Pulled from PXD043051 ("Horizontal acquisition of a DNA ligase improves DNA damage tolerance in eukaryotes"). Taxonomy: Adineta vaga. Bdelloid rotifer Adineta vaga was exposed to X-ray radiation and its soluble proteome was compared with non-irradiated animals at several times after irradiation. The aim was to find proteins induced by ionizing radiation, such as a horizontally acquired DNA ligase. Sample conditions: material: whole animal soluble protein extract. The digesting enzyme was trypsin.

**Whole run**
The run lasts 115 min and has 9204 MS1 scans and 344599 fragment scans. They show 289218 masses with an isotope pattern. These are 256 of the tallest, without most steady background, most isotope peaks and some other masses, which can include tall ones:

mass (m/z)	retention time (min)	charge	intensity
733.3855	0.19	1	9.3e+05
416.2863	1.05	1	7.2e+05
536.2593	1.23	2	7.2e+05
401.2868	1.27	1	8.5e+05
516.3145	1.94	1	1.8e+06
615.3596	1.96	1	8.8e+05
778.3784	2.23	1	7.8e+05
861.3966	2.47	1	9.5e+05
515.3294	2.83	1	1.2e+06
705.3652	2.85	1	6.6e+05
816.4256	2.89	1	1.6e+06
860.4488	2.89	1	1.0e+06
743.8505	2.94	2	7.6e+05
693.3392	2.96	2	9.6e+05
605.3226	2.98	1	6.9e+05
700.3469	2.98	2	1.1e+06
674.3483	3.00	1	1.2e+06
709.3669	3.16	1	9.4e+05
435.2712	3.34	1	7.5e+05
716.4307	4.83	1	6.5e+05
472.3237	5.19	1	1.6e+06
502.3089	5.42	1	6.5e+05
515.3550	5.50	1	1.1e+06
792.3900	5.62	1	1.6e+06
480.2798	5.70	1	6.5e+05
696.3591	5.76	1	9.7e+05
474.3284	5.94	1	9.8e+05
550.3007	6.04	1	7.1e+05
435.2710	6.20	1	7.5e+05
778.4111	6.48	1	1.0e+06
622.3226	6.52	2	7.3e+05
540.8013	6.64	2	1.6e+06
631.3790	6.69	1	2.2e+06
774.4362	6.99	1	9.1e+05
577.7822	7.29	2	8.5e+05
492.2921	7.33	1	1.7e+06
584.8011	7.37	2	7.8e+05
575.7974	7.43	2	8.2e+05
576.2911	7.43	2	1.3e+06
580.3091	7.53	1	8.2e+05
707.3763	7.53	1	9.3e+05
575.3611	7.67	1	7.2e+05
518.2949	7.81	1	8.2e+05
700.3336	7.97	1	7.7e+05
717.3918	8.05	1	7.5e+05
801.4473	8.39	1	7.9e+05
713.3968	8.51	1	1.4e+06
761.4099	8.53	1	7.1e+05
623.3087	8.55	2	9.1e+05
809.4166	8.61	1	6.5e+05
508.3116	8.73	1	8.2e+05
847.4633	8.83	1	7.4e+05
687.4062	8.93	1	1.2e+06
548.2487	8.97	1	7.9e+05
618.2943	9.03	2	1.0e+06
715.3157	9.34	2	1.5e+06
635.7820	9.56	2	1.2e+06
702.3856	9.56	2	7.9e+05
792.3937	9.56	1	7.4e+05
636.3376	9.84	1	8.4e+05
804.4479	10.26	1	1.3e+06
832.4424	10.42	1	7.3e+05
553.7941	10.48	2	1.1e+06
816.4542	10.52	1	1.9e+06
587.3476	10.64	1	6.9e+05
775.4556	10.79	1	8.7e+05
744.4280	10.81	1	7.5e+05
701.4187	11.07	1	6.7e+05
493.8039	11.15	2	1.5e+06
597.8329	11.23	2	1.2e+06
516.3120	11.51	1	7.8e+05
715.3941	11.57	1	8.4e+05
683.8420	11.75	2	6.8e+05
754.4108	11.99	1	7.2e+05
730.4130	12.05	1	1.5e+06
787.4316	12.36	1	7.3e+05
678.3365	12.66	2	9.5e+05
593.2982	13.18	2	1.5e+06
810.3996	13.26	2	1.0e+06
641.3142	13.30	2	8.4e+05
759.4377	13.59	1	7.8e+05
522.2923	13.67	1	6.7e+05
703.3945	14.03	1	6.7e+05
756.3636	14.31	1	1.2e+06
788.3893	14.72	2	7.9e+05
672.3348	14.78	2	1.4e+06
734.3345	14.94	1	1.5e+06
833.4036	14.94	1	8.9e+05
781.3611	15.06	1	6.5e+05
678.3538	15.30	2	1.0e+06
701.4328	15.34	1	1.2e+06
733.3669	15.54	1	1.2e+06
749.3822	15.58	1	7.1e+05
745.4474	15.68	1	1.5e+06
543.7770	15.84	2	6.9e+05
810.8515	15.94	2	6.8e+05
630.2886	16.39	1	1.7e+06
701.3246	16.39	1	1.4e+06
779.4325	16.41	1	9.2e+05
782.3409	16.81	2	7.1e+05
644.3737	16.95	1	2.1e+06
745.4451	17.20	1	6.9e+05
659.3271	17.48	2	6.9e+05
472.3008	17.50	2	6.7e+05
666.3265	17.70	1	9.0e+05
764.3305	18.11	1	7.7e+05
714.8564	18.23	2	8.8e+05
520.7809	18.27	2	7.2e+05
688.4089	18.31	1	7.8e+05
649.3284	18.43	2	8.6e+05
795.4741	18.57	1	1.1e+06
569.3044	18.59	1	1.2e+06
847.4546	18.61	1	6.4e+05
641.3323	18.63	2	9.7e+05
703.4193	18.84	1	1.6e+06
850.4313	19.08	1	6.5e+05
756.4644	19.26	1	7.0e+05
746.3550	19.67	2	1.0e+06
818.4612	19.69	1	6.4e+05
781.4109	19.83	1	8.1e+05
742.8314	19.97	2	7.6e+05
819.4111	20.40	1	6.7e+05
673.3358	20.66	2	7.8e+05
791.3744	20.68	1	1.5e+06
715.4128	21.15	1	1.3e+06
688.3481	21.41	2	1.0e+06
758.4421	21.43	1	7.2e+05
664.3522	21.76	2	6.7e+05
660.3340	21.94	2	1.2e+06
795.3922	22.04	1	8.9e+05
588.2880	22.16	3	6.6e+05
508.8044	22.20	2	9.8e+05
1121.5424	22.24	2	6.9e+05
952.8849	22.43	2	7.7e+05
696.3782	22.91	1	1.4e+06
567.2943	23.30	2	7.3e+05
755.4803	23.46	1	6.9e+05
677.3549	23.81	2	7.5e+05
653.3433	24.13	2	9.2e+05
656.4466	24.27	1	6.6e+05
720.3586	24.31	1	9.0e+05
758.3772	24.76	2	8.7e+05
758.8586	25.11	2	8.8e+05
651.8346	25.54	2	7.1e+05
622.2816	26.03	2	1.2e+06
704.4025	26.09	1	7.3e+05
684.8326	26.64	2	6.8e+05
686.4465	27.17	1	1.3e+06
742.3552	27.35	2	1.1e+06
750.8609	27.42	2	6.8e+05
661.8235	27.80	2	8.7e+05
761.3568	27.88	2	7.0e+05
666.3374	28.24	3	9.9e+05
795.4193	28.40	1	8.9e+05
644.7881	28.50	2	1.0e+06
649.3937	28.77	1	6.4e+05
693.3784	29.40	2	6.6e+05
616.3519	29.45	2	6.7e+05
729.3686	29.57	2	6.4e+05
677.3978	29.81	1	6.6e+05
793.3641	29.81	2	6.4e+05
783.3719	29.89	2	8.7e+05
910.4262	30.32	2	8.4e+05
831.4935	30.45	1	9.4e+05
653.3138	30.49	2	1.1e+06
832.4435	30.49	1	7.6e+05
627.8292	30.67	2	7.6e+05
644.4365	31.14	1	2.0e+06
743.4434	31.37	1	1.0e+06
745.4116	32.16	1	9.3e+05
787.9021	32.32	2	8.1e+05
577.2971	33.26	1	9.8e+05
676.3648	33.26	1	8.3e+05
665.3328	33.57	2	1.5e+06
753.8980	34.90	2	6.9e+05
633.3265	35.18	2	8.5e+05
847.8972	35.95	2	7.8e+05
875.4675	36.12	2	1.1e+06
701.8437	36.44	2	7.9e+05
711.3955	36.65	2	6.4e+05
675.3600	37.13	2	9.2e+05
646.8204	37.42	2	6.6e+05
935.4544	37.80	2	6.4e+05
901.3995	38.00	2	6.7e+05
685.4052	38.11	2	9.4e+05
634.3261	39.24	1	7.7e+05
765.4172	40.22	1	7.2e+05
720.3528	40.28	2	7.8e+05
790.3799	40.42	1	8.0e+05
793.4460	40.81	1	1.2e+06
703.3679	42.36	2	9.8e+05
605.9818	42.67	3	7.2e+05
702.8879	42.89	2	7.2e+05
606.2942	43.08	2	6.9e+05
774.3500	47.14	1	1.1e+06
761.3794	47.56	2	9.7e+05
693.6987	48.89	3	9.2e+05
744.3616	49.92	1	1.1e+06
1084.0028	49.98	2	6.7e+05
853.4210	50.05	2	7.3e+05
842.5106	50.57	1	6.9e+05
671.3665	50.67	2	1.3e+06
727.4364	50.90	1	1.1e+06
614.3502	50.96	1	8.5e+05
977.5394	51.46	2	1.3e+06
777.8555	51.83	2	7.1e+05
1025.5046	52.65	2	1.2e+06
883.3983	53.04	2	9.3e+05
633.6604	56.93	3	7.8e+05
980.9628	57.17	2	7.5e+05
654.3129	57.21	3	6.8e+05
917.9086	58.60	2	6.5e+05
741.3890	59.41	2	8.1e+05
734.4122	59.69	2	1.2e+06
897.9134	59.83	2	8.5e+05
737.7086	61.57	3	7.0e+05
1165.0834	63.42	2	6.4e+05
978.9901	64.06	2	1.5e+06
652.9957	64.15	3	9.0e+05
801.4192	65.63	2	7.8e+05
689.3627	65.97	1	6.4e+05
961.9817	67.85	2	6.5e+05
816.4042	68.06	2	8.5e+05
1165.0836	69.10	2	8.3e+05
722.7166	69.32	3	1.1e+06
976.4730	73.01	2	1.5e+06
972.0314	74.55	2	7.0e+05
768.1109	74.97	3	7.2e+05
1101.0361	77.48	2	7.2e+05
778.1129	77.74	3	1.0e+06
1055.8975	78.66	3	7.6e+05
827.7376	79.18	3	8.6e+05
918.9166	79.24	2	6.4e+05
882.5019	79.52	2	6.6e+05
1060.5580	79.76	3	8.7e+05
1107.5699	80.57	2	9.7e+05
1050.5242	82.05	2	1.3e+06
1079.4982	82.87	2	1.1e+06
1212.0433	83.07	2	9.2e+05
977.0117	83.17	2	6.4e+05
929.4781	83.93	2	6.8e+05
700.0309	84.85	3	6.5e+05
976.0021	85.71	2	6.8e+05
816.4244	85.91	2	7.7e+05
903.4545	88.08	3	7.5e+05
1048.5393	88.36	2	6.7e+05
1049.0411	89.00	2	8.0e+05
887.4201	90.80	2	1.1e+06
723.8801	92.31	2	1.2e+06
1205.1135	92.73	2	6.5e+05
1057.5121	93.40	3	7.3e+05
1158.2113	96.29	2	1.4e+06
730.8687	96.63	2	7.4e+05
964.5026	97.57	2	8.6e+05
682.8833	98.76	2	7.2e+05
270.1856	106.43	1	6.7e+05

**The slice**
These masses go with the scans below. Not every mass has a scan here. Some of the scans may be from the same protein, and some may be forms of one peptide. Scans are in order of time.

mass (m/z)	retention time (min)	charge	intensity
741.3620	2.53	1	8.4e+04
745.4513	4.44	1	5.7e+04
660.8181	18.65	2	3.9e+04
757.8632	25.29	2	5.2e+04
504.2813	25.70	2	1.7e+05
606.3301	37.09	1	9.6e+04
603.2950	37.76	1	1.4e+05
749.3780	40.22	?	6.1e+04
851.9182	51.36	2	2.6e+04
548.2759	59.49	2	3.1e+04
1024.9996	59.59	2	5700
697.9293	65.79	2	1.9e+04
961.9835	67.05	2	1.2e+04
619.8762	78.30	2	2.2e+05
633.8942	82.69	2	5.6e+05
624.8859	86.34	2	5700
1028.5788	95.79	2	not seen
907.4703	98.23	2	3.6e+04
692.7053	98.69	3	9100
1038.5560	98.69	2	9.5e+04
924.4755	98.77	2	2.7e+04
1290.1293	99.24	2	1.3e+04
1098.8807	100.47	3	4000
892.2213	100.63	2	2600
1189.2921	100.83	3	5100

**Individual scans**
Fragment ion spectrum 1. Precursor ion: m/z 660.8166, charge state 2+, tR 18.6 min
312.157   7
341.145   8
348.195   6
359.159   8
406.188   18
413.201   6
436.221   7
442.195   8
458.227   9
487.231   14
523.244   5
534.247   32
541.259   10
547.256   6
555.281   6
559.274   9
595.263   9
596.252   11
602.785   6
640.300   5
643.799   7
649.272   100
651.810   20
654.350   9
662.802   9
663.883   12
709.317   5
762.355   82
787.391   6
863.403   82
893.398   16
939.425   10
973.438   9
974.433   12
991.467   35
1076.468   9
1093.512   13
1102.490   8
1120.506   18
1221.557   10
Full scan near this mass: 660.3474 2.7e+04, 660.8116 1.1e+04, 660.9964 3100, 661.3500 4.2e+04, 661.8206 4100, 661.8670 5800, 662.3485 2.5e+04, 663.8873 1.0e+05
Ions assigned: y(3) = 406.188, y(4) = 534.247, y(5) = 649.272, y(6) = 762.355, y(7) = 863.403, y(8) = 991.467, y(9) = 1120.506, y(10) = 1221.557, b(4) = 458.227, b(5) = 559.274, b(7) = 787.391, y(8)-18 = 973.438, y(8)-17 = 974.433, y(8)-18(2+) = 487.231, y(9)-18 = 1102.490, b(3)-18 = 312.157, b(5)-18 = 541.259, b(6)-18 = 654.350, p-18(2+) = 651.810, int TEQ-18 = 341.145, int TEQ = 359.159
Putative peptide: VTEQTIN[Deamidated]QAC[Carbamidomethyl]R
Reliability: near certain, 98%
Not ruled out: none
Source protein: Periplasmic beta-glucosidase (XAT740_LOCUS31055, A0A815GUE5, Adineta ricciae)

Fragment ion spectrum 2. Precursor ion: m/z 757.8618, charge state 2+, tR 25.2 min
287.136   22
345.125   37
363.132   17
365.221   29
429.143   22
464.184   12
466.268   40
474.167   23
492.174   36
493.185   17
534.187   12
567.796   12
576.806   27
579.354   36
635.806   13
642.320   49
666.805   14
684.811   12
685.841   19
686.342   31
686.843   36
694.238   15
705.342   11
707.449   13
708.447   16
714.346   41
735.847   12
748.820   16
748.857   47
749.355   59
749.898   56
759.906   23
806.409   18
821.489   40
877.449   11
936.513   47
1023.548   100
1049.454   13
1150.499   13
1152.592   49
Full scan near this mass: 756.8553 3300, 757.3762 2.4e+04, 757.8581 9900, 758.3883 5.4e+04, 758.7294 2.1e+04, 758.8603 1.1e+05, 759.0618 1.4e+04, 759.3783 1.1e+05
Ions assigned: y(3) = 365.221, y(4) = 466.268, y(5) = 579.354, y(6) = 707.449, y(8) = 936.513, y(9) = 1023.548, y(10) = 1152.592, y(10)(2+) = 576.806, y(11)(2+) = 642.320, y(12)(2+) = 685.841, y(13)(2+) = 714.346, b(4) = 363.132, b(5) = 492.174, b(10) = 1049.454, b(11) = 1150.499, b(13)(2+) = 684.811, y(10)-18(2+) = 567.796, y(13)-18(2+) = 705.342, b(4)-18 = 345.125, b(5)-18 = 474.167, a(5) = 464.184, p-18(2+) = 748.857, p-17(2+) = 749.355, y(12)(2+) iso1 = 686.342, y(12)(2+) iso2 = 686.843
Putative peptide: SGSMESNDKLTFAK
Reliability: very likely, 90%
Not ruled out: SGSMESDNKLTFAK - long shot, 10%
These differ by one swap of neighbours.
Source protein: a variant or close relative of VWFA domain-containing protein (EDS130_LOCUS9209, A0A814JT16, Adineta ricciae)

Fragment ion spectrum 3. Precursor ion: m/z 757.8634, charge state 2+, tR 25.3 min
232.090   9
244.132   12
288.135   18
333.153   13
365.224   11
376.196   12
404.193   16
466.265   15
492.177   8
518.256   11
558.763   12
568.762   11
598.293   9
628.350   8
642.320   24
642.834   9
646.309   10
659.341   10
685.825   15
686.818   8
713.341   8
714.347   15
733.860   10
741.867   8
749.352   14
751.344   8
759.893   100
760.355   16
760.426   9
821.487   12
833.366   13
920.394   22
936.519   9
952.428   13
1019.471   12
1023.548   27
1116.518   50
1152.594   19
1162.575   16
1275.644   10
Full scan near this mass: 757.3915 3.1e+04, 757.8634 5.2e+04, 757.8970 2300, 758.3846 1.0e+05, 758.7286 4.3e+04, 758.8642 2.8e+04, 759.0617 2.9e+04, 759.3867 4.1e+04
Same precursor as scan 2 and at about the same time. Recurring here: scan 2's b(5), y(3), y(4), y(8), y(9), y(10), y(11)(2+) and y(13)(2+).
Ions assigned: y(3) = 365.224, y(4) = 466.265, y(8) = 936.519, y(9) = 1023.548, y(10) = 1152.594, y(11)(2+) = 642.320, y(13)(2+) = 714.347, b(3) = 232.090, b(5) = 492.177, p-17(2+) = 749.352
Putative peptide: SGSMESNDKLTFAK
Reliability: near certain, 98%
Not ruled out: none
Source protein: a variant or close relative of VWFA domain-containing protein (EDS130_LOCUS9209, A0A814JT16, Adineta ricciae)

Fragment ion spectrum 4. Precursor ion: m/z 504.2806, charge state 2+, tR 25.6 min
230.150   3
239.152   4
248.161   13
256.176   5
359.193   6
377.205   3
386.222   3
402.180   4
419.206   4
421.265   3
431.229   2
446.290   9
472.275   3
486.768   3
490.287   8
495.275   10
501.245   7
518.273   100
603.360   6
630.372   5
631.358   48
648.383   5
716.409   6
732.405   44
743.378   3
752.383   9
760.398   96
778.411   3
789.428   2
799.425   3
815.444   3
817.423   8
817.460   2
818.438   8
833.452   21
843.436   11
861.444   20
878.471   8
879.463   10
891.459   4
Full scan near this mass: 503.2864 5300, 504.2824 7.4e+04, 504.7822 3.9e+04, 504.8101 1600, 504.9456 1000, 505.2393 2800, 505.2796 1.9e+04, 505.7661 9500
Ions assigned: y(2) = 248.161, y(3) = 377.205, y(4) = 490.287, y(6) = 752.383, b(2) = 256.176, b(4) = 518.273, b(5) = 631.358, b(6) = 760.398, b(7) = 861.444, b(7)(2+) = 431.229, y(2)-18 = 230.150, y(3)-18 = 359.193, y(4)-18 = 472.275, y(7)-17 = 891.459, b(2)-17 = 239.152, b(3)-17 = 386.222, b(4)-17 = 501.245, b(6)-17 = 743.378, b(7)-18 = 843.436, a(5) = 603.360, a(6) = 732.405, a(7) = 833.452, p-18(2+) = 495.275, int RFD = 419.206
Putative peptide: VRFDIETK
Reliability: near certain, 99%
Not ruled out: none
Source protein: VWFA domain-containing protein (EDS130_LOCUS9209, A0A814JT16, Adineta ricciae)

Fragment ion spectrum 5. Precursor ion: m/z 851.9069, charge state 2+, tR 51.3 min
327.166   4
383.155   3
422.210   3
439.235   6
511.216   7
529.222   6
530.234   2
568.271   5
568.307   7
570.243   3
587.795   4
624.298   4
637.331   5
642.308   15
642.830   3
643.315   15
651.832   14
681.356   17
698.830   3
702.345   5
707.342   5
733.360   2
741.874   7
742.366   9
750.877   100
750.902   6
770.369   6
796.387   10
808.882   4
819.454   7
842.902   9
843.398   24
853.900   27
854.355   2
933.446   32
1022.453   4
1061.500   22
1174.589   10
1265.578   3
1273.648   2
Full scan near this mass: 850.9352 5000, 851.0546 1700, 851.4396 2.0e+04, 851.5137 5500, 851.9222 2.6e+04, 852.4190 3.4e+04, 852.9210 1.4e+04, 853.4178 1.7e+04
Ions assigned: nothing assigned
Putative peptide: unknown

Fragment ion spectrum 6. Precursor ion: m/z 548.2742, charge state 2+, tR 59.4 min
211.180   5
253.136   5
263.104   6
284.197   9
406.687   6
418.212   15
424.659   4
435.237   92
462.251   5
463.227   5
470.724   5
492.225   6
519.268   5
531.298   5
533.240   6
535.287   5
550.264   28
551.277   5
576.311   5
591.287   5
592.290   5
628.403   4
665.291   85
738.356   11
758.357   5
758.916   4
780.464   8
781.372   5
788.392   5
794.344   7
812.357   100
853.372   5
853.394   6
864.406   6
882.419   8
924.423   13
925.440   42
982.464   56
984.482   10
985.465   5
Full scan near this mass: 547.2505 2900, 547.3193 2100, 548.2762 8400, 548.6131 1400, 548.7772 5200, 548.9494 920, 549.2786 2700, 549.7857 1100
Ions assigned: y(3) = 435.237, y(4) = 550.264, y(5) = 665.291, y(6) = 812.357, y(6)(2+) = 406.687, y(7) = 925.440, y(7)(2+) = 463.227, y(8) = 982.464, b(3) = 284.197, y(3)-17 = 418.212, y(4)-17 = 533.240, y(6)-18 = 794.344, int FD = 263.104
Putative peptide: LGLFDDPYR
Reliability: near certain, 99%
Not ruled out: none
Source protein: Periplasmic beta-glucosidase (XAT740_LOCUS31055, A0A815GUE5, Adineta ricciae)

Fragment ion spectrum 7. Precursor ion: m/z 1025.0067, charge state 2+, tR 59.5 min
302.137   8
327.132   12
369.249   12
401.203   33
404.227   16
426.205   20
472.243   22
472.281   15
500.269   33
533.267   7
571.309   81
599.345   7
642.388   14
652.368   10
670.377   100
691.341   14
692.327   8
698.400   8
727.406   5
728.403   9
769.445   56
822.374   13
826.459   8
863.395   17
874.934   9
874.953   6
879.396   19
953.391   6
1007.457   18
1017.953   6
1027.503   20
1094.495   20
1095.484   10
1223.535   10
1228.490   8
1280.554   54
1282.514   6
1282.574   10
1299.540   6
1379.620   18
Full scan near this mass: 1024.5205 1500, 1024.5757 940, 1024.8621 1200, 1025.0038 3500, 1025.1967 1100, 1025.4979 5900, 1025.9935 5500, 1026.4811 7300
Ions assigned: y(4) = 404.227, y(5) = 533.267, y(7) = 691.341, y(8) = 822.374, y(9) = 879.396, y(10) = 1007.457, y(11) = 1094.495, y(12) = 1223.535, y(13) = 1280.554, y(14) = 1379.620, b(3) = 302.137, b(4) = 401.203, b(5) = 500.269, b(6) = 571.309, b(7) = 670.377, b(8) = 769.445, b(9) = 826.459, b(7)-18 = 652.368, int VVVA = 369.249
Putative peptide: SDVVVAVVGESQGMTGEAASR
Reliability: near certain, 99%
Not ruled out: none
Source protein: Periplasmic beta-glucosidase (XAT740_LOCUS31055, A0A815GUE5, Adineta ricciae)

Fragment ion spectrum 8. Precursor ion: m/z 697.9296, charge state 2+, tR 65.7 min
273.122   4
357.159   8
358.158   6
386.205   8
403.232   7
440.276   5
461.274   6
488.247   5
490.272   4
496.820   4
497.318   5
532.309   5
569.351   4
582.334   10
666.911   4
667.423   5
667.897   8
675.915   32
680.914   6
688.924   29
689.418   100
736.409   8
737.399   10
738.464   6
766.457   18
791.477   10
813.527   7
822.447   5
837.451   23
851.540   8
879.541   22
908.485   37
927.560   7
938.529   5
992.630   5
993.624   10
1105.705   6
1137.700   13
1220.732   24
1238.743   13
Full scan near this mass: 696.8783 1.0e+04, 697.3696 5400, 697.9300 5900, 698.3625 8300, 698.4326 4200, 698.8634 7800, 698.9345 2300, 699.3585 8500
Ions assigned: y(3) = 403.232, y(7) = 813.527, y(8) = 927.560, y(10) = 1137.700, y(10)(2+) = 569.351, y(11) = 1238.743, b(5) = 582.334, b(7) = 766.457, b(8) = 879.541, b(8)(2+) = 440.276, b(9) = 992.630, b(9)(2+) = 496.820, b(10) = 1105.705, b(11) = 1220.732, y(2)-17 = 273.122, y(3)-17 = 386.205, a(7) = 738.464, p-18(2+) = 688.924, p-17(2+) = 689.418, b(9)(2+) iso1 = 497.318
Putative peptide: RTPLNLALILDR
Reliability: near certain, 99%
Not ruled out: none
Source protein: VWFA domain-containing protein (EDS130_LOCUS9209, A0A814JT16, Adineta ricciae)

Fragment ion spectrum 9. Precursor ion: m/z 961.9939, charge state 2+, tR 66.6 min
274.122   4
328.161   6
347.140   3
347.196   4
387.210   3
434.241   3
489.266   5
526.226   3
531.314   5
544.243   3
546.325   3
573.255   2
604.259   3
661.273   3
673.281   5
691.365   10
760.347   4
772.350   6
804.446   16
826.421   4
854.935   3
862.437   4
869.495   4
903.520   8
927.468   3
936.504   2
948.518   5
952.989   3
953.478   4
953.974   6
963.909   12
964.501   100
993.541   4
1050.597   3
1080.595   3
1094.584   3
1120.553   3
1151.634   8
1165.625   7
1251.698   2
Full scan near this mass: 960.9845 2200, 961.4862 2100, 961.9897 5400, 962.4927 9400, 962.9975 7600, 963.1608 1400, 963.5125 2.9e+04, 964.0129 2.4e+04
Ions assigned: nothing assigned
Putative peptide: no confident match

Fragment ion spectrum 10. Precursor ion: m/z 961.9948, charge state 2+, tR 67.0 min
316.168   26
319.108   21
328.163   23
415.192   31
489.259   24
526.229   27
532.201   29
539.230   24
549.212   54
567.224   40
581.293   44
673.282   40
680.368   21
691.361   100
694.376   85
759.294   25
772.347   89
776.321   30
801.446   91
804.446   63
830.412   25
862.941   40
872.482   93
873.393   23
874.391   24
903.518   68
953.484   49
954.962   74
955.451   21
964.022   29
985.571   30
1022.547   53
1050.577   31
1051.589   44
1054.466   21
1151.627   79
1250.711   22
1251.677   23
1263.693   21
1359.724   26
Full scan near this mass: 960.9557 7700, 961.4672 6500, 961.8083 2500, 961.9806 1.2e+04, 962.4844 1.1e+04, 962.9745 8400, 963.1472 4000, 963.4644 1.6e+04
Ions assigned: nothing assigned
Putative peptide: unassigned

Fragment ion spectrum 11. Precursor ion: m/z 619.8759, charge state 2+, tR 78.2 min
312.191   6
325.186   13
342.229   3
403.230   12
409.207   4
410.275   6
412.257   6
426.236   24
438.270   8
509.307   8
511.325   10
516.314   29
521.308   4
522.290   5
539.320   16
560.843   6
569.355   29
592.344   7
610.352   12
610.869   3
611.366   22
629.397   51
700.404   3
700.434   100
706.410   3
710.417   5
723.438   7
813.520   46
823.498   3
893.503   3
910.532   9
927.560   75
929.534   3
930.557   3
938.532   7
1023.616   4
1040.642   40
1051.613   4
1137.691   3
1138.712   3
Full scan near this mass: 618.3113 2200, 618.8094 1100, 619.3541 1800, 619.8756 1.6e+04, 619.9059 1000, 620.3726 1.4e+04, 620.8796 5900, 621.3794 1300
Compared with scan 8, the neutral mass is about 156.11 Da lighter. Recurring here: that scan's y(3), y(7), y(8), y(10) and y(10)(2+). Shifted by that mass: that scan's b(5) to 426.236 (b(4) here), b(7) to 610.352 (b(6) here), b(8) to 723.438 (b(7) here).
Ions assigned: y(3) = 403.230, y(4) = 516.314, y(5) = 629.397, y(6) = 700.434, y(7) = 813.520, y(8) = 927.560, y(9) = 1040.642, y(10) = 1137.691, y(10)(2+) = 569.355, b(3) = 312.191, b(4) = 426.236, b(5) = 539.320, b(6) = 610.352, b(7) = 723.438, y(8)-17 = 910.532, y(9)-17 = 1023.616, y(10)-17(2+) = 560.843, b(4)-17 = 409.207, b(5)-18 = 521.308, b(5)-17 = 522.290, b(6)-18 = 592.344, b(7)-17 = 706.410, a(5) = 511.325, p-18(2+) = 610.869, p-17(2+) = 611.366, int PLN = 325.186, int LNLA = 412.257, int PLNL = 438.270, int PLNLA = 509.307
Putative peptide: TPLNLALILDR
Reliability: near certain, 99%
Not ruled out: none
Source protein: VWFA domain-containing protein (EDS130_LOCUS9209, A0A814JT16, Adineta ricciae)

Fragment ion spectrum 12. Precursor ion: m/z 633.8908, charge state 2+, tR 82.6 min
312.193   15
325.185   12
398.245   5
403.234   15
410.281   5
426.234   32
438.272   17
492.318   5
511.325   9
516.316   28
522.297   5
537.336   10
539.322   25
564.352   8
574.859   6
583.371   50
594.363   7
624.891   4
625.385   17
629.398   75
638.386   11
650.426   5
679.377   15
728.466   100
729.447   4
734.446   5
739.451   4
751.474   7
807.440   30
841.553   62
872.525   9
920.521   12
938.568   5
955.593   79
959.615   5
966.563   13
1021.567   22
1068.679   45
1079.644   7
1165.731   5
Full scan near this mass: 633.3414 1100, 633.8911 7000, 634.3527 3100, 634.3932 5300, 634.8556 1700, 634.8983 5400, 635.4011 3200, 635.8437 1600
Ions assigned: y(3) = 403.234, y(4) = 516.316, y(5) = 629.398, y(6) = 728.466, y(7) = 841.553, y(8) = 955.593, y(9) = 1068.679, y(10) = 1165.731, y(10)(2+) = 583.371, b(3) = 312.193, b(4) = 426.234, b(5) = 539.322, b(6) = 638.386, b(7) = 751.474, y(8)-17 = 938.568, y(10)-17(2+) = 574.859, b(5)-17 = 522.297, b(7)-17 = 734.446, a(5) = 511.325, p-18(2+) = 624.891, p-17(2+) = 625.385, int PLN = 325.185, int PLNL = 438.272, int PLNLVL = 650.426
Putative peptide: TPLNLVLILDR
Reliability: toss-up, 50%
Not ruled out: TPLNIVLILDR - toss-up, 50%
I/L variants: identical fragment masses.
Source protein: a variant or close relative of VWFA domain-containing protein (EDS130_LOCUS9209, A0A814JT16, Adineta ricciae)

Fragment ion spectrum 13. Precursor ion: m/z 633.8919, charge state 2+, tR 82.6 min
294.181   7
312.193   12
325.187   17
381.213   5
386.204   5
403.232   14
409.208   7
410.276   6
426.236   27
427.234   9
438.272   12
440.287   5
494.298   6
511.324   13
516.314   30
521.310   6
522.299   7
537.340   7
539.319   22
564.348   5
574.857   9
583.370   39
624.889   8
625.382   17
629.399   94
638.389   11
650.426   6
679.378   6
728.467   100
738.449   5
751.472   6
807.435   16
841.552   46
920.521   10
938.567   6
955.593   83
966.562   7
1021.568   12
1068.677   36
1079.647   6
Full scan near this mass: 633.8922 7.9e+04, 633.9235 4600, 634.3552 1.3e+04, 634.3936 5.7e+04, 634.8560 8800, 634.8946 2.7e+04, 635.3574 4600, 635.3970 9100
Ions assigned: y(3) = 403.232, y(4) = 516.314, y(5) = 629.399, y(6) = 728.467, y(7) = 841.552, y(8) = 955.593, y(9) = 1068.677, y(10)(2+) = 583.370, b(3) = 312.193, b(4) = 426.236, b(5) = 539.319, b(6) = 638.389, b(7) = 751.472, y(3)-17 = 386.204, y(8)-17 = 938.567, y(10)-17(2+) = 574.857, b(3)-18 = 294.181, b(4)-17 = 409.208, b(5)-18 = 521.310, a(5) = 511.324, p-18(2+) = 624.889, p-17(2+) = 625.382, int PLN = 325.187, int PLNL = 438.272, int LNLV = 440.287, int PLNLV = 537.340, int PLNLVL = 650.426
Putative peptide: TPLNLVLILDR
Reliability: toss-up, 50%
Not ruled out: TPLNIVLILDR - toss-up, 50%
I/L variants: identical fragment masses.
Source protein: a variant or close relative of VWFA domain-containing protein (EDS130_LOCUS9209, A0A814JT16, Adineta ricciae)

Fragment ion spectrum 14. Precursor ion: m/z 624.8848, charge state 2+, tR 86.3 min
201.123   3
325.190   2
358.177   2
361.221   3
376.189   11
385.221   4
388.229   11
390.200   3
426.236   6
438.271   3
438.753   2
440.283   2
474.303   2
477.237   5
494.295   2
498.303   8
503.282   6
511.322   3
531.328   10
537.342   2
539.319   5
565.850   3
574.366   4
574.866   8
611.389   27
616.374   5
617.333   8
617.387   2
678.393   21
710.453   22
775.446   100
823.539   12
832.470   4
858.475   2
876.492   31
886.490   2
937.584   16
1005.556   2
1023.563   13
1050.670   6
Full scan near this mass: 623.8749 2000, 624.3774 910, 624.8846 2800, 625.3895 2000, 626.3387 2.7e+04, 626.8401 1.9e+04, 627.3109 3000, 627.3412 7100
Ions assigned: y(3) = 385.221, y(4) = 498.303, y(5) = 611.389, y(6) = 710.453, y(7) = 823.539, y(8) = 937.584, y(9) = 1050.670, y(10)(2+) = 574.366, b(4) = 426.236, b(5) = 539.319, y(10)-17(2+) = 565.850, a(5) = 511.322, p-17(2+) = 616.374, int PLN = 325.190, int PLNL = 438.271, int PLNLV = 537.342
Putative peptide: TPLNLVLILD[Dehydrated]R
Reliability: toss-up, 45%
Not ruled out: TPLNIVLILD[Dehydrated]R - toss-up, 45%
I/L variants: identical fragment masses.
Source protein: a variant or close relative of VWFA domain-containing protein (EDS130_LOCUS9209, A0A814JT16, Adineta ricciae)

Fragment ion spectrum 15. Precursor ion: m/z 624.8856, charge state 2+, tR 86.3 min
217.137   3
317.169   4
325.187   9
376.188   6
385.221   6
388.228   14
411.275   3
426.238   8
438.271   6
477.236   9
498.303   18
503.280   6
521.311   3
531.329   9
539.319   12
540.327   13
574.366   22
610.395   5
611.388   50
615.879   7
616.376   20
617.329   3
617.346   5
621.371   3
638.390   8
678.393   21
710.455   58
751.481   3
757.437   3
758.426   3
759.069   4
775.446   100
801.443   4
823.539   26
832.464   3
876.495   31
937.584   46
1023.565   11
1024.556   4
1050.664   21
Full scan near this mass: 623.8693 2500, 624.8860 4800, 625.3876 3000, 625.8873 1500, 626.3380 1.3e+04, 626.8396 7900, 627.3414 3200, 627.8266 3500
Ions assigned: y(3) = 385.221, y(4) = 498.303, y(5) = 611.388, y(6) = 710.455, y(7) = 823.539, y(8) = 937.584, y(9) = 1050.664, y(10)(2+) = 574.366, b(4) = 426.238, b(5) = 539.319, b(6) = 638.390, b(7) = 751.481, b(5)-18 = 521.311, b(6)-17 = 621.371, a(6) = 610.395, p-18(2+) = 615.879, p-17(2+) = 616.376, int PLN = 325.187, int PLNL = 438.271
Putative peptide: TPLNLVLILD[Dehydrated]R
Reliability: toss-up, 45%
Not ruled out: TPLNIVLILD[Dehydrated]R - toss-up, 45%
I/L variants: identical fragment masses.
Source protein: a variant or close relative of VWFA domain-containing protein (EDS130_LOCUS9209, A0A814JT16, Adineta ricciae)

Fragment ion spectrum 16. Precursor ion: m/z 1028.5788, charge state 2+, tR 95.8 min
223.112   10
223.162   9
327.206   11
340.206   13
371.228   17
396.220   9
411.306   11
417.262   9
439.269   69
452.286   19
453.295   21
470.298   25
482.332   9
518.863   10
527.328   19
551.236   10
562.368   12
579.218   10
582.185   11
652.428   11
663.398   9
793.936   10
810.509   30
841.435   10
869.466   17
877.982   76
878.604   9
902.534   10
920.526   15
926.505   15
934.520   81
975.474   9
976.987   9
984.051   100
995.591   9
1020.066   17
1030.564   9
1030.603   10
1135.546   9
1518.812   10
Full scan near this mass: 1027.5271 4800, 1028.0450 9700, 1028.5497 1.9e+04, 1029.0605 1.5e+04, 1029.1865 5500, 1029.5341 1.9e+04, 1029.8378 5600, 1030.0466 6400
Ions assigned: y(4) = 439.269, y(14)(2+) = 793.936, b(4) = 371.228, b(5) = 470.298, b(8) = 810.509, b(14) = 1518.812, b(16)(2+) = 877.982, b(17)(2+) = 934.520, b(18)(2+) = 984.051, b(5)-18 = 452.286, b(16)-17(2+) = 869.466, p-17(2+) = 1020.066, int VLN = 327.206
Putative peptide: AVISVLNLLHDDDIVHLVA
Reliability: very likely, 90%
Not ruled out: none
Source protein: VWFA domain-containing protein (EDS130_LOCUS9209, A0A814JT16, Adineta ricciae)

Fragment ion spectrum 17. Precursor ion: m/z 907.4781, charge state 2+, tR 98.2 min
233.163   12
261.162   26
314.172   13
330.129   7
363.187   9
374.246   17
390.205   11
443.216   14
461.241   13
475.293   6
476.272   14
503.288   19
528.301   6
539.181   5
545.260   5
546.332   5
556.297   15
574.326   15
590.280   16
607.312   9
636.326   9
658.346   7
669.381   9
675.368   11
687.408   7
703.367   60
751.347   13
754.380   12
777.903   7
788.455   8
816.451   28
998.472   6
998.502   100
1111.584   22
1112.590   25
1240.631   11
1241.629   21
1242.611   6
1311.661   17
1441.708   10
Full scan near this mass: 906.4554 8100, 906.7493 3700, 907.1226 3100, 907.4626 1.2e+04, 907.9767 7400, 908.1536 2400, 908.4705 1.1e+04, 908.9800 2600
Ions assigned: y(3) = 363.187, y(4) = 476.272, y(5) = 607.312, y(6) = 754.380, y(8) = 998.502, y(9) = 1111.584, y(9)(2+) = 556.297, y(10) = 1240.631, y(11) = 1311.661, b(2) = 261.162, b(3) = 374.246, b(4) = 503.288, b(5) = 574.326, b(6) = 703.367, b(7) = 816.451, y(5)-17 = 590.280, a(2) = 233.163, a(4) = 475.293, a(5) = 546.332, a(6) = 675.368, a(7) = 788.455, int LEA = 314.172, int EAE = 330.129, int FLE = 390.205, int LEAE = 443.216, int FLEA = 461.241, int PFFML = 636.326, int PFFMLD = 751.347, y(9) iso1 = 1112.590
Putative peptide: LFLEAELPFFMLDTK
Reliability: near certain, 99%
Not ruled out: none
Source protein: a variant or close relative of Alpha-N-acetylglucosaminidase (EDS130_LOCUS22631, A0A814SRM8, Adineta ricciae)

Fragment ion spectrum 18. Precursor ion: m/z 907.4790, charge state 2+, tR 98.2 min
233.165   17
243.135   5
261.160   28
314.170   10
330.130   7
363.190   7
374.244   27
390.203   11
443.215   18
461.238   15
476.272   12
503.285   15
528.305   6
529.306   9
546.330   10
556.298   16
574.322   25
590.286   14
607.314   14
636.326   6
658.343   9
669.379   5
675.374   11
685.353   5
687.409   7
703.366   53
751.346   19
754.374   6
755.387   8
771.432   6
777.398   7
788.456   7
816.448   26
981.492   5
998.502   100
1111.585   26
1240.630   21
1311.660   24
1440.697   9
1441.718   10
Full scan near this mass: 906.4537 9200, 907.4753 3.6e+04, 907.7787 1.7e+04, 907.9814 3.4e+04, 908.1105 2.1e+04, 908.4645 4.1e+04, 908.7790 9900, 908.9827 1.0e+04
The same precursor as scan 17 and at about the same time. The peaks in common include that scan's y(4), y(5), y(6), y(8), y(9), y(9)(2+), y(10) and y(11).
Ions assigned: y(3) = 363.190, y(4) = 476.272, y(5) = 607.314, y(6) = 754.374, y(8) = 998.502, y(9) = 1111.585, y(9)(2+) = 556.298, y(10) = 1240.630, y(11) = 1311.660, y(12) = 1440.697, y(13)(2+) = 777.398, b(2) = 261.160, b(3) = 374.244, b(4) = 503.285, b(5) = 574.322, b(6) = 703.366, b(7) = 816.448, y(5)-17 = 590.286, b(6)-18 = 685.353, a(2) = 233.165, a(5) = 546.330, a(6) = 675.374, a(7) = 788.456, int LE = 243.135, int LEA = 314.170, int EAE = 330.130, int FLE = 390.203, int LEAE = 443.215, int FLEA = 461.238, int PFFML = 636.326, int PFFMLD = 751.346
Putative peptide: LFLEAELPFFMLDTK
Reliability: near certain, 99%
Not ruled out: none
Source protein: a variant or close relative of Alpha-N-acetylglucosaminidase (EDS130_LOCUS22631, A0A814SRM8, Adineta ricciae)

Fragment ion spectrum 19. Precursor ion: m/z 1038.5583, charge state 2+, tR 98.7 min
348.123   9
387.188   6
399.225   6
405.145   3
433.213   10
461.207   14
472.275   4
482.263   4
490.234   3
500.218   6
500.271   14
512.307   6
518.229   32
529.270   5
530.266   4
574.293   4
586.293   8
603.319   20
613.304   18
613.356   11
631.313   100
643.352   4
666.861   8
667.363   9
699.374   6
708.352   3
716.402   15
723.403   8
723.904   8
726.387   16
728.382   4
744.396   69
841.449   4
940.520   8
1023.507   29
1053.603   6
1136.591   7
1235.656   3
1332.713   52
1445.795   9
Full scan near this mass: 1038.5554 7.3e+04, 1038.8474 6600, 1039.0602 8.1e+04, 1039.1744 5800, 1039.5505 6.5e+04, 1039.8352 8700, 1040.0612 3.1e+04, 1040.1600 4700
Ions assigned: y(6) = 708.352, y(9) = 1023.507, y(10) = 1136.591, y(11) = 1235.656, y(12) = 1332.713, y(12)(2+) = 666.861, y(13) = 1445.795, y(13)(2+) = 723.403, b(3) = 348.123, b(4) = 461.207, b(5) = 518.229, b(6) = 631.313, b(7) = 744.396, b(8) = 841.449, b(9) = 940.520, b(10) = 1053.603, b(5)-18 = 500.218, b(6)-18 = 613.304, b(7)-18 = 726.387, a(4) = 433.213, a(5) = 490.234, a(6) = 603.319, a(7) = 716.402, int TDIG = 387.188, int DIGI = 399.225, y(12)(2+) iso1 = 667.363, y(13)(2+) iso1 = 723.904
Putative peptide: MTDIGIIPVLPAFTGFMPR
Reliability: near certain, 99%
Not ruled out: none
Source protein: Alpha-N-acetylglucosaminidase (EDS130_LOCUS22631, A0A814SRM8, Adineta ricciae)

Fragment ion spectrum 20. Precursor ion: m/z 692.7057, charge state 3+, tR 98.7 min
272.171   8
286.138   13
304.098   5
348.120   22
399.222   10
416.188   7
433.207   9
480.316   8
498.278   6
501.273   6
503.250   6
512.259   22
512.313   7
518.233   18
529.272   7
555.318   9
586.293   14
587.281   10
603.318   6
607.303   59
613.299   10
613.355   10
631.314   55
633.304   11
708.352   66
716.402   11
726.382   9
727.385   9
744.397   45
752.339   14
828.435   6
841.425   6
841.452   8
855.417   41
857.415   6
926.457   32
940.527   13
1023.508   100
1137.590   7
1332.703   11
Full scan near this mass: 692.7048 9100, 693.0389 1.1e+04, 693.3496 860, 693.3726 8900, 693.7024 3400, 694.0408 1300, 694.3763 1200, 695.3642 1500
The same neutral mass as scan 19, in a different charge state and at about the same time. Shared peaks include scan 19's b(5), b(6), b(7), b(8), b(9), y(6), y(9) and y(12).
Ions assigned: y(2) = 272.171, y(5) = 607.303, y(6) = 708.352, y(7) = 855.417, y(8) = 926.457, y(9) = 1023.508, y(9)(2+) = 512.259, y(12) = 1332.703, b(3) = 348.120, b(5) = 518.233, b(6) = 631.314, b(7) = 744.397, b(8) = 841.452, b(9) = 940.527, y(9)-18(2+) = 503.250, b(6)-18 = 613.299, b(7)-18 = 726.382, a(6) = 603.318, a(7) = 716.402, int DIG = 286.138, int DIGI = 399.222
Putative peptide: MTDIGIIPVLPAFTGFMPR
Reliability: near certain, 99%
Not ruled out: none
Source protein: Alpha-N-acetylglucosaminidase (EDS130_LOCUS22631, A0A814SRM8, Adineta ricciae)

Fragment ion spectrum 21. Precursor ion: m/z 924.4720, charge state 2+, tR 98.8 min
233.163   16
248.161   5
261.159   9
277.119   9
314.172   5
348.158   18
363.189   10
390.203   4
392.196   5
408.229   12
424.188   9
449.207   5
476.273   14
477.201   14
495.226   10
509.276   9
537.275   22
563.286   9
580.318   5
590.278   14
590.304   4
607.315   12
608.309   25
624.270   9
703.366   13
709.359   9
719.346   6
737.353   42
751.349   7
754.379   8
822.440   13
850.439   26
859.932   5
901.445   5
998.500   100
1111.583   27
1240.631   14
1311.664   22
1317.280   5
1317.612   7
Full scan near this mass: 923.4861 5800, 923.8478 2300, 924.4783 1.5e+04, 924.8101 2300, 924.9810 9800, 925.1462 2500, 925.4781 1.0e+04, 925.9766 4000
Ions assigned: y(2) = 248.161, y(3) = 363.189, y(4) = 476.273, y(5) = 607.315, y(6) = 754.379, y(7) = 901.445, y(8) = 998.500, y(9) = 1111.583, y(10) = 1240.631, y(11) = 1311.664, b(2) = 261.159, b(3) = 408.229, b(4) = 537.275, b(5) = 608.309, b(6) = 737.353, b(7) = 850.439, y(5)-17 = 590.278, b(5)-18 = 590.304, b(6)-18 = 719.346, a(2) = 233.163, a(4) = 509.276, a(5) = 580.318, a(6) = 709.359, a(7) = 822.440, int FE = 277.119, int AEL = 314.172, int FEA = 348.158, int PFF = 392.196, int FFE = 424.188, int FEAE = 477.201, int FFEA = 495.226, int PFFMLD = 751.349
Putative peptide: LFFEAELPFFMLDTK
Reliability: near certain, 99%
Not ruled out: none
Source protein: Alpha-N-acetylglucosaminidase (EDS130_LOCUS22631, A0A814SRM8, Adineta ricciae)

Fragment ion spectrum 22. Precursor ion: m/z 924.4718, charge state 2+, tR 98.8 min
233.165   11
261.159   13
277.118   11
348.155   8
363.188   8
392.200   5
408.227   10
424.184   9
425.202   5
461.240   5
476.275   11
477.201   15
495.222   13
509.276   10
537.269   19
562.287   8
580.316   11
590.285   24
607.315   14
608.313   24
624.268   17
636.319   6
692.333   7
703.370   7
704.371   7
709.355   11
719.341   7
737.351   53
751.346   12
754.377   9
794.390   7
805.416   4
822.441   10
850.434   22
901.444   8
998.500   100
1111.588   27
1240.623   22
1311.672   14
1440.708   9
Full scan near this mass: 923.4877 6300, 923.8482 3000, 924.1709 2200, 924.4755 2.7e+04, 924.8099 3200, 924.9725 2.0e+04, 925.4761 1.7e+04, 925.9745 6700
The same precursor as scan 21 and at about the same time. Recurring here: that scan's y(4), y(5), y(6), y(7), y(8), y(9), y(10) and y(11).
Ions assigned: y(3) = 363.188, y(4) = 476.275, y(5) = 607.315, y(6) = 754.377, y(7) = 901.444, y(8) = 998.500, y(9) = 1111.588, y(10) = 1240.623, y(11) = 1311.672, y(12) = 1440.708, y(13)(2+) = 794.390, b(2) = 261.159, b(3) = 408.227, b(4) = 537.269, b(5) = 608.313, b(6) = 737.351, b(7) = 850.434, y(5)-17 = 590.285, b(6)-18 = 719.341, a(2) = 233.165, a(4) = 509.276, a(5) = 580.316, a(6) = 709.355, a(7) = 822.441, int FE = 277.118, int FEA = 348.155, int FML = 392.200, int FFE = 424.184, int FEAE = 477.201, int FFEA = 495.222, int PFFML = 636.319, int PFFMLD = 751.346
Putative peptide: LFFEAELPFFMLDTK
Reliability: near certain, 99%
Not ruled out: none
Source protein: Alpha-N-acetylglucosaminidase (EDS130_LOCUS22631, A0A814SRM8, Adineta ricciae)

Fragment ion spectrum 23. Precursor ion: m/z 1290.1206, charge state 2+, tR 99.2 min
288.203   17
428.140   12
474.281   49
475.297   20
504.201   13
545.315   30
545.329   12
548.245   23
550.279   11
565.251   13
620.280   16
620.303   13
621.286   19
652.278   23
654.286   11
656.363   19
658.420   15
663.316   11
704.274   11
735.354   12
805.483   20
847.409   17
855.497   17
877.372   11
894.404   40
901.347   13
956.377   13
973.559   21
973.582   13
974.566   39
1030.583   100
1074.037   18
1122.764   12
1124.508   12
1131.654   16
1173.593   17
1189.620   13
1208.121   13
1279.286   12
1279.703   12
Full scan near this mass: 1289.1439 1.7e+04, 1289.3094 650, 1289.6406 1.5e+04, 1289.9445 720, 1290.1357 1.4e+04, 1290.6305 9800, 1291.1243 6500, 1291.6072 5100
Ions assigned: y(2) = 288.203, y(3) = 474.281, y(4) = 545.315, y(6) = 805.483, y(8) = 973.559, y(9) = 1030.583, b(5) = 565.251, b(6) = 652.278, b(8) = 894.404, b(8)-17 = 877.372
Putative peptide: MGFTQSEIDEYFTGPAFLAWLR
Reliability: very likely, 85%
Not ruled out: none
Source protein: Alpha-N-acetylglucosaminidase (EDS130_LOCUS22631, A0A814SRM8, Adineta ricciae)

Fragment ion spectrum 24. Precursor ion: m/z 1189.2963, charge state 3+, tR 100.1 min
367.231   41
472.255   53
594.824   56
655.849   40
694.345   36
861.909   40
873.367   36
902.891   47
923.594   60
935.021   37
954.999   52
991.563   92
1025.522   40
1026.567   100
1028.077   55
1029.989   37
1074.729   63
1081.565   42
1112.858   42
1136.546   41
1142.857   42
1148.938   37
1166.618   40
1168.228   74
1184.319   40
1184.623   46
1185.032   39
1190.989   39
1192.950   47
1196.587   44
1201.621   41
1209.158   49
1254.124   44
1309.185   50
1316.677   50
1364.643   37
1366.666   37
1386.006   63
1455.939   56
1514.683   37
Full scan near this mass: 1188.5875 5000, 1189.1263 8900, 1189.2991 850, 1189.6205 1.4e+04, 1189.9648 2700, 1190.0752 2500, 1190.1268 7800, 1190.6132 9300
Ions assigned: nothing assigned
Putative peptide: unknown

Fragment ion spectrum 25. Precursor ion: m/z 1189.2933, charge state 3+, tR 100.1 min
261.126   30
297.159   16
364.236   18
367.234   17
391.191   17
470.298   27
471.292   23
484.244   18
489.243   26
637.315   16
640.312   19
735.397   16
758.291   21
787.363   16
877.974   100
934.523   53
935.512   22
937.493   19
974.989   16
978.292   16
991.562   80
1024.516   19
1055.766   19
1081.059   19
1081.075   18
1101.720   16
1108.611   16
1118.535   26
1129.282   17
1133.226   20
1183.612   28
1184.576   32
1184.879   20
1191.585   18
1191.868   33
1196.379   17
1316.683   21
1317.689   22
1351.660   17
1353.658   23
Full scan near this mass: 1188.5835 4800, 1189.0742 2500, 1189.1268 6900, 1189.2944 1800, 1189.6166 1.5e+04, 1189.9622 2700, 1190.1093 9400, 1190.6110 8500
Ions assigned: nothing assigned
Putative peptide: no confident match

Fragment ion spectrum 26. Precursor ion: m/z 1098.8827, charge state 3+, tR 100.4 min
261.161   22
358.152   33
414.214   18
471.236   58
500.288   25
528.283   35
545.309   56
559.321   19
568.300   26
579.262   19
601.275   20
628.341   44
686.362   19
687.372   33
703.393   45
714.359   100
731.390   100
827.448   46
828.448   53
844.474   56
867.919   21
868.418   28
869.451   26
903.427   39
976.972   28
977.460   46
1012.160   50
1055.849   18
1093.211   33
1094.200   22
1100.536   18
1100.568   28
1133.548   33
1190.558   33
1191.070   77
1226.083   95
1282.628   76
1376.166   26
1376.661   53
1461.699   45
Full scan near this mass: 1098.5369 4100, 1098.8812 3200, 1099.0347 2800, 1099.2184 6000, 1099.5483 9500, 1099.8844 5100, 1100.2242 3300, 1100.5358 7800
Ions assigned: y(5) = 559.321, y(7) = 869.451, y(14)(2+) = 867.919, y(15)(2+) = 903.427, y(16)(2+) = 976.972, y(20)(2+) = 1190.558, y(21)(2+) = 1226.083, y(22)(2+) = 1282.628, b(2) = 261.161, b(5) = 545.309, b(6) = 731.390, b(7) = 844.474, b(5)-17 = 528.283, b(6)-17 = 714.359, b(7)-17 = 827.448, a(6) = 703.393, p-17(3+) = 1093.211, int GNW = 358.152, int NWI = 414.214, int LGNW = 471.236, y(14)(2+) iso1 = 868.418, y(20)(2+) iso1 = 1191.070
Putative peptide: FLLGNWIADALQFAKNEEDIHFYNLNAK
Reliability: very likely, 90%
Not ruled out: none
Source protein: Alpha-N-acetylglucosaminidase (EDS130_LOCUS22631, A0A814SRM8, Adineta ricciae)

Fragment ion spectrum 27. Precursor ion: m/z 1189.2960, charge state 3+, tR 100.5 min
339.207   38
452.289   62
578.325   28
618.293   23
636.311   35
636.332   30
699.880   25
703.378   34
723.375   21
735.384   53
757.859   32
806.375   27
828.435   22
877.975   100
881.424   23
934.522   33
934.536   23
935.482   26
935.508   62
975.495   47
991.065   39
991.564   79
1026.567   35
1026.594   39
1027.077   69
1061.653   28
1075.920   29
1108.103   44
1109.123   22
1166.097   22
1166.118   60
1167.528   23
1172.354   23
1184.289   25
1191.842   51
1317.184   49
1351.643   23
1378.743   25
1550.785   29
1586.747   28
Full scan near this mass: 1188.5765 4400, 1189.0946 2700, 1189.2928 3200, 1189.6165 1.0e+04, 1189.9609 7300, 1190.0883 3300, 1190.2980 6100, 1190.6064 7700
Ions assigned: nothing assigned
Putative peptide: unknown

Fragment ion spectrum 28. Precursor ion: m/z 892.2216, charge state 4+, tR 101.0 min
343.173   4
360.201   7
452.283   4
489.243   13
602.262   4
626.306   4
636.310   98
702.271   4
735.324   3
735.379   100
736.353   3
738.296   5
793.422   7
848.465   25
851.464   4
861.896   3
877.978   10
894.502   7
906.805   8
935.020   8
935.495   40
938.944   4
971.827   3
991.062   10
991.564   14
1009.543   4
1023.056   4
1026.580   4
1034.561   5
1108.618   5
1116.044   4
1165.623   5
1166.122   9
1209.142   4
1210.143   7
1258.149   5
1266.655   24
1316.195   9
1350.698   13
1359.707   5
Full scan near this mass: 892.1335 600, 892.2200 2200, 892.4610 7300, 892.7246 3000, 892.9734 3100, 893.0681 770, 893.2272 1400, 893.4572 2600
Ions assigned: nothing assigned
Putative peptide: unknown

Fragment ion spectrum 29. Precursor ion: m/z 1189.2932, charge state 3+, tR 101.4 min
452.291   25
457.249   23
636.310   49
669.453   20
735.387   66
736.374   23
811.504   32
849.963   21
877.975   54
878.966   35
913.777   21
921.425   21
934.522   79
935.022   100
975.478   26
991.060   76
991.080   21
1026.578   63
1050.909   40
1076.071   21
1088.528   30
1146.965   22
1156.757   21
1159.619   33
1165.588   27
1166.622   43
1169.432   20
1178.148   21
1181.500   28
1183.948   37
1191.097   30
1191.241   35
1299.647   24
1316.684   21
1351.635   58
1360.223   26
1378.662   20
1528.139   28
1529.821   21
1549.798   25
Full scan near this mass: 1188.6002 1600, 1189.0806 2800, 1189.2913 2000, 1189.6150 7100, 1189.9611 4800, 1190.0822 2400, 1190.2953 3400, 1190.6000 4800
Ions assigned: nothing assigned
Putative peptide: none found

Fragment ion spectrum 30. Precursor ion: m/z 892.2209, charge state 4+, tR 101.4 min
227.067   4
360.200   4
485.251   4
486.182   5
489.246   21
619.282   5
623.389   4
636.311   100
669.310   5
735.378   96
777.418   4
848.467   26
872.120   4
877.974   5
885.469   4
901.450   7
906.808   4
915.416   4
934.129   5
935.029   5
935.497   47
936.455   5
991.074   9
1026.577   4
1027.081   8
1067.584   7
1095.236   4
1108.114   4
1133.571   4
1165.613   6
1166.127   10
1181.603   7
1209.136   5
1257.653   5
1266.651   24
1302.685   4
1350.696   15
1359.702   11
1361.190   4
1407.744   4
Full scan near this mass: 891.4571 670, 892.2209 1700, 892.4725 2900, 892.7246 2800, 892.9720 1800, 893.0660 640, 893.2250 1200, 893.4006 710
Ions assigned: nothing assigned
Putative peptide: no confident match

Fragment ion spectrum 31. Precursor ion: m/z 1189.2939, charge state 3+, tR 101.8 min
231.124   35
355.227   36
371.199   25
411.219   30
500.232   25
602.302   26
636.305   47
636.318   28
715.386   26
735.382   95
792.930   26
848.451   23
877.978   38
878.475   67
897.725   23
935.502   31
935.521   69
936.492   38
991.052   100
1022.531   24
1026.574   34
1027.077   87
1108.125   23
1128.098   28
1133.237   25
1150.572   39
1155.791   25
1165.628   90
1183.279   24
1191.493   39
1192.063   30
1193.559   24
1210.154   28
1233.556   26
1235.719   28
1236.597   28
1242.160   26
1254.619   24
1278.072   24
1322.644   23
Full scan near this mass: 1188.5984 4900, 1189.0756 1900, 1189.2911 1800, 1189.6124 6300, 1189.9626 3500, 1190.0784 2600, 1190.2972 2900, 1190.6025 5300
Ions assigned: nothing assigned
Putative peptide: unassigned

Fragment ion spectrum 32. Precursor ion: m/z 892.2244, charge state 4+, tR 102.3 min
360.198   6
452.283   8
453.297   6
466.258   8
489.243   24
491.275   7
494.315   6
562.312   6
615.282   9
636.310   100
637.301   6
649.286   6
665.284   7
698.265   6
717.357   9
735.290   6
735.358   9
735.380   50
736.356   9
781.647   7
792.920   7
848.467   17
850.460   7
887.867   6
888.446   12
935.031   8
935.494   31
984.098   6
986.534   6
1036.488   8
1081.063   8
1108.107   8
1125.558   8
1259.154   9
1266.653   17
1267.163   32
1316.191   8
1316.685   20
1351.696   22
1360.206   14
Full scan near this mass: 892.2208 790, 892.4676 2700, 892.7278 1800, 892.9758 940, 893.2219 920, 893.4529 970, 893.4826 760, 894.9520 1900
Ions assigned: nothing assigned
Putative peptide: no peptide assigned

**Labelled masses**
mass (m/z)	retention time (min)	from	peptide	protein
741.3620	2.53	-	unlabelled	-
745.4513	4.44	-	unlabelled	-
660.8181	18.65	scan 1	VTEQTIN[Deamidated]QAC[Carbamidomethyl]R	Periplasmic beta-glucosidase (A0A815GUE5)
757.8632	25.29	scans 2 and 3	SGSMESNDKLTFAK	a variant or close relative of VWFA domain-containing protein (A0A814JT16)
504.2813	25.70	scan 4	VRFDIETK	VWFA domain-containing protein (A0A814JT16)
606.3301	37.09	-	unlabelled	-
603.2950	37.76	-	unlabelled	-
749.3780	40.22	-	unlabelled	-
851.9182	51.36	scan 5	unlabelled	-
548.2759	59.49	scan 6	LGLFDDPYR	Periplasmic beta-glucosidase (A0A815GUE5)
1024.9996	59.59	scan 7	SDVVVAVVGESQGMTGEAASR	Periplasmic beta-glucosidase (A0A815GUE5)
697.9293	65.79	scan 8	RTPLNLALILDR	VWFA domain-containing protein (A0A814JT16)
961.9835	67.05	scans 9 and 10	unlabelled	-
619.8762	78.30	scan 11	TPLNLALILDR	VWFA domain-containing protein (A0A814JT16)
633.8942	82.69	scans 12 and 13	TPLNLVLILDR (I or L uncertain)	a variant or close relative of VWFA domain-containing protein (A0A814JT16)
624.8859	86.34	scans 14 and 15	TPLNLVLILD[Dehydrated]R (I or L uncertain)	a variant or close relative of VWFA domain-containing protein (A0A814JT16)
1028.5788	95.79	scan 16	AVISVLNLLHDDDIVHLVA	VWFA domain-containing protein (A0A814JT16)
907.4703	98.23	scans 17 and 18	LFLEAELPFFMLDTK	a variant or close relative of Alpha-N-acetylglucosaminidase (A0A814SRM8)
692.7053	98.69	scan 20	MTDIGIIPVLPAFTGFMPR	Alpha-N-acetylglucosaminidase (A0A814SRM8)
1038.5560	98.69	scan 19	MTDIGIIPVLPAFTGFMPR	Alpha-N-acetylglucosaminidase (A0A814SRM8)
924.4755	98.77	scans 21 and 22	LFFEAELPFFMLDTK	Alpha-N-acetylglucosaminidase (A0A814SRM8)
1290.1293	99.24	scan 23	MGFTQSEIDEYFTGPAFLAWLR	Alpha-N-acetylglucosaminidase (A0A814SRM8)
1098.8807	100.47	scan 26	FLLGNWIADALQFAKNEEDIHFYNLNAK	Alpha-N-acetylglucosaminidase (A0A814SRM8)
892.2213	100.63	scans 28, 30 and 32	unlabelled	-
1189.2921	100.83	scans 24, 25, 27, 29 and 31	unlabelled	-

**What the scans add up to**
- Scans 1, 6 and 7: 3 peptides of Periplasmic beta-glucosidase (XAT740_LOCUS31055, A0A815GUE5, Adineta ricciae). These scans cover residues 1508-1518, 1527-1535 and 1671-1691 of its 1937 residues.
- Scans 2, 3, 4, 8, 11, 12, 13, 14, 15 and 16: 6 peptides of VWFA domain-containing protein (EDS130_LOCUS9209, A0A814JT16, Adineta ricciae) or of its close relatives.
- Scans 17, 18, 19, 20, 21, 22, 23 and 26: 5 peptides of Alpha-N-acetylglucosaminidase (EDS130_LOCUS22631, A0A814SRM8, Adineta ricciae) or of its close relatives.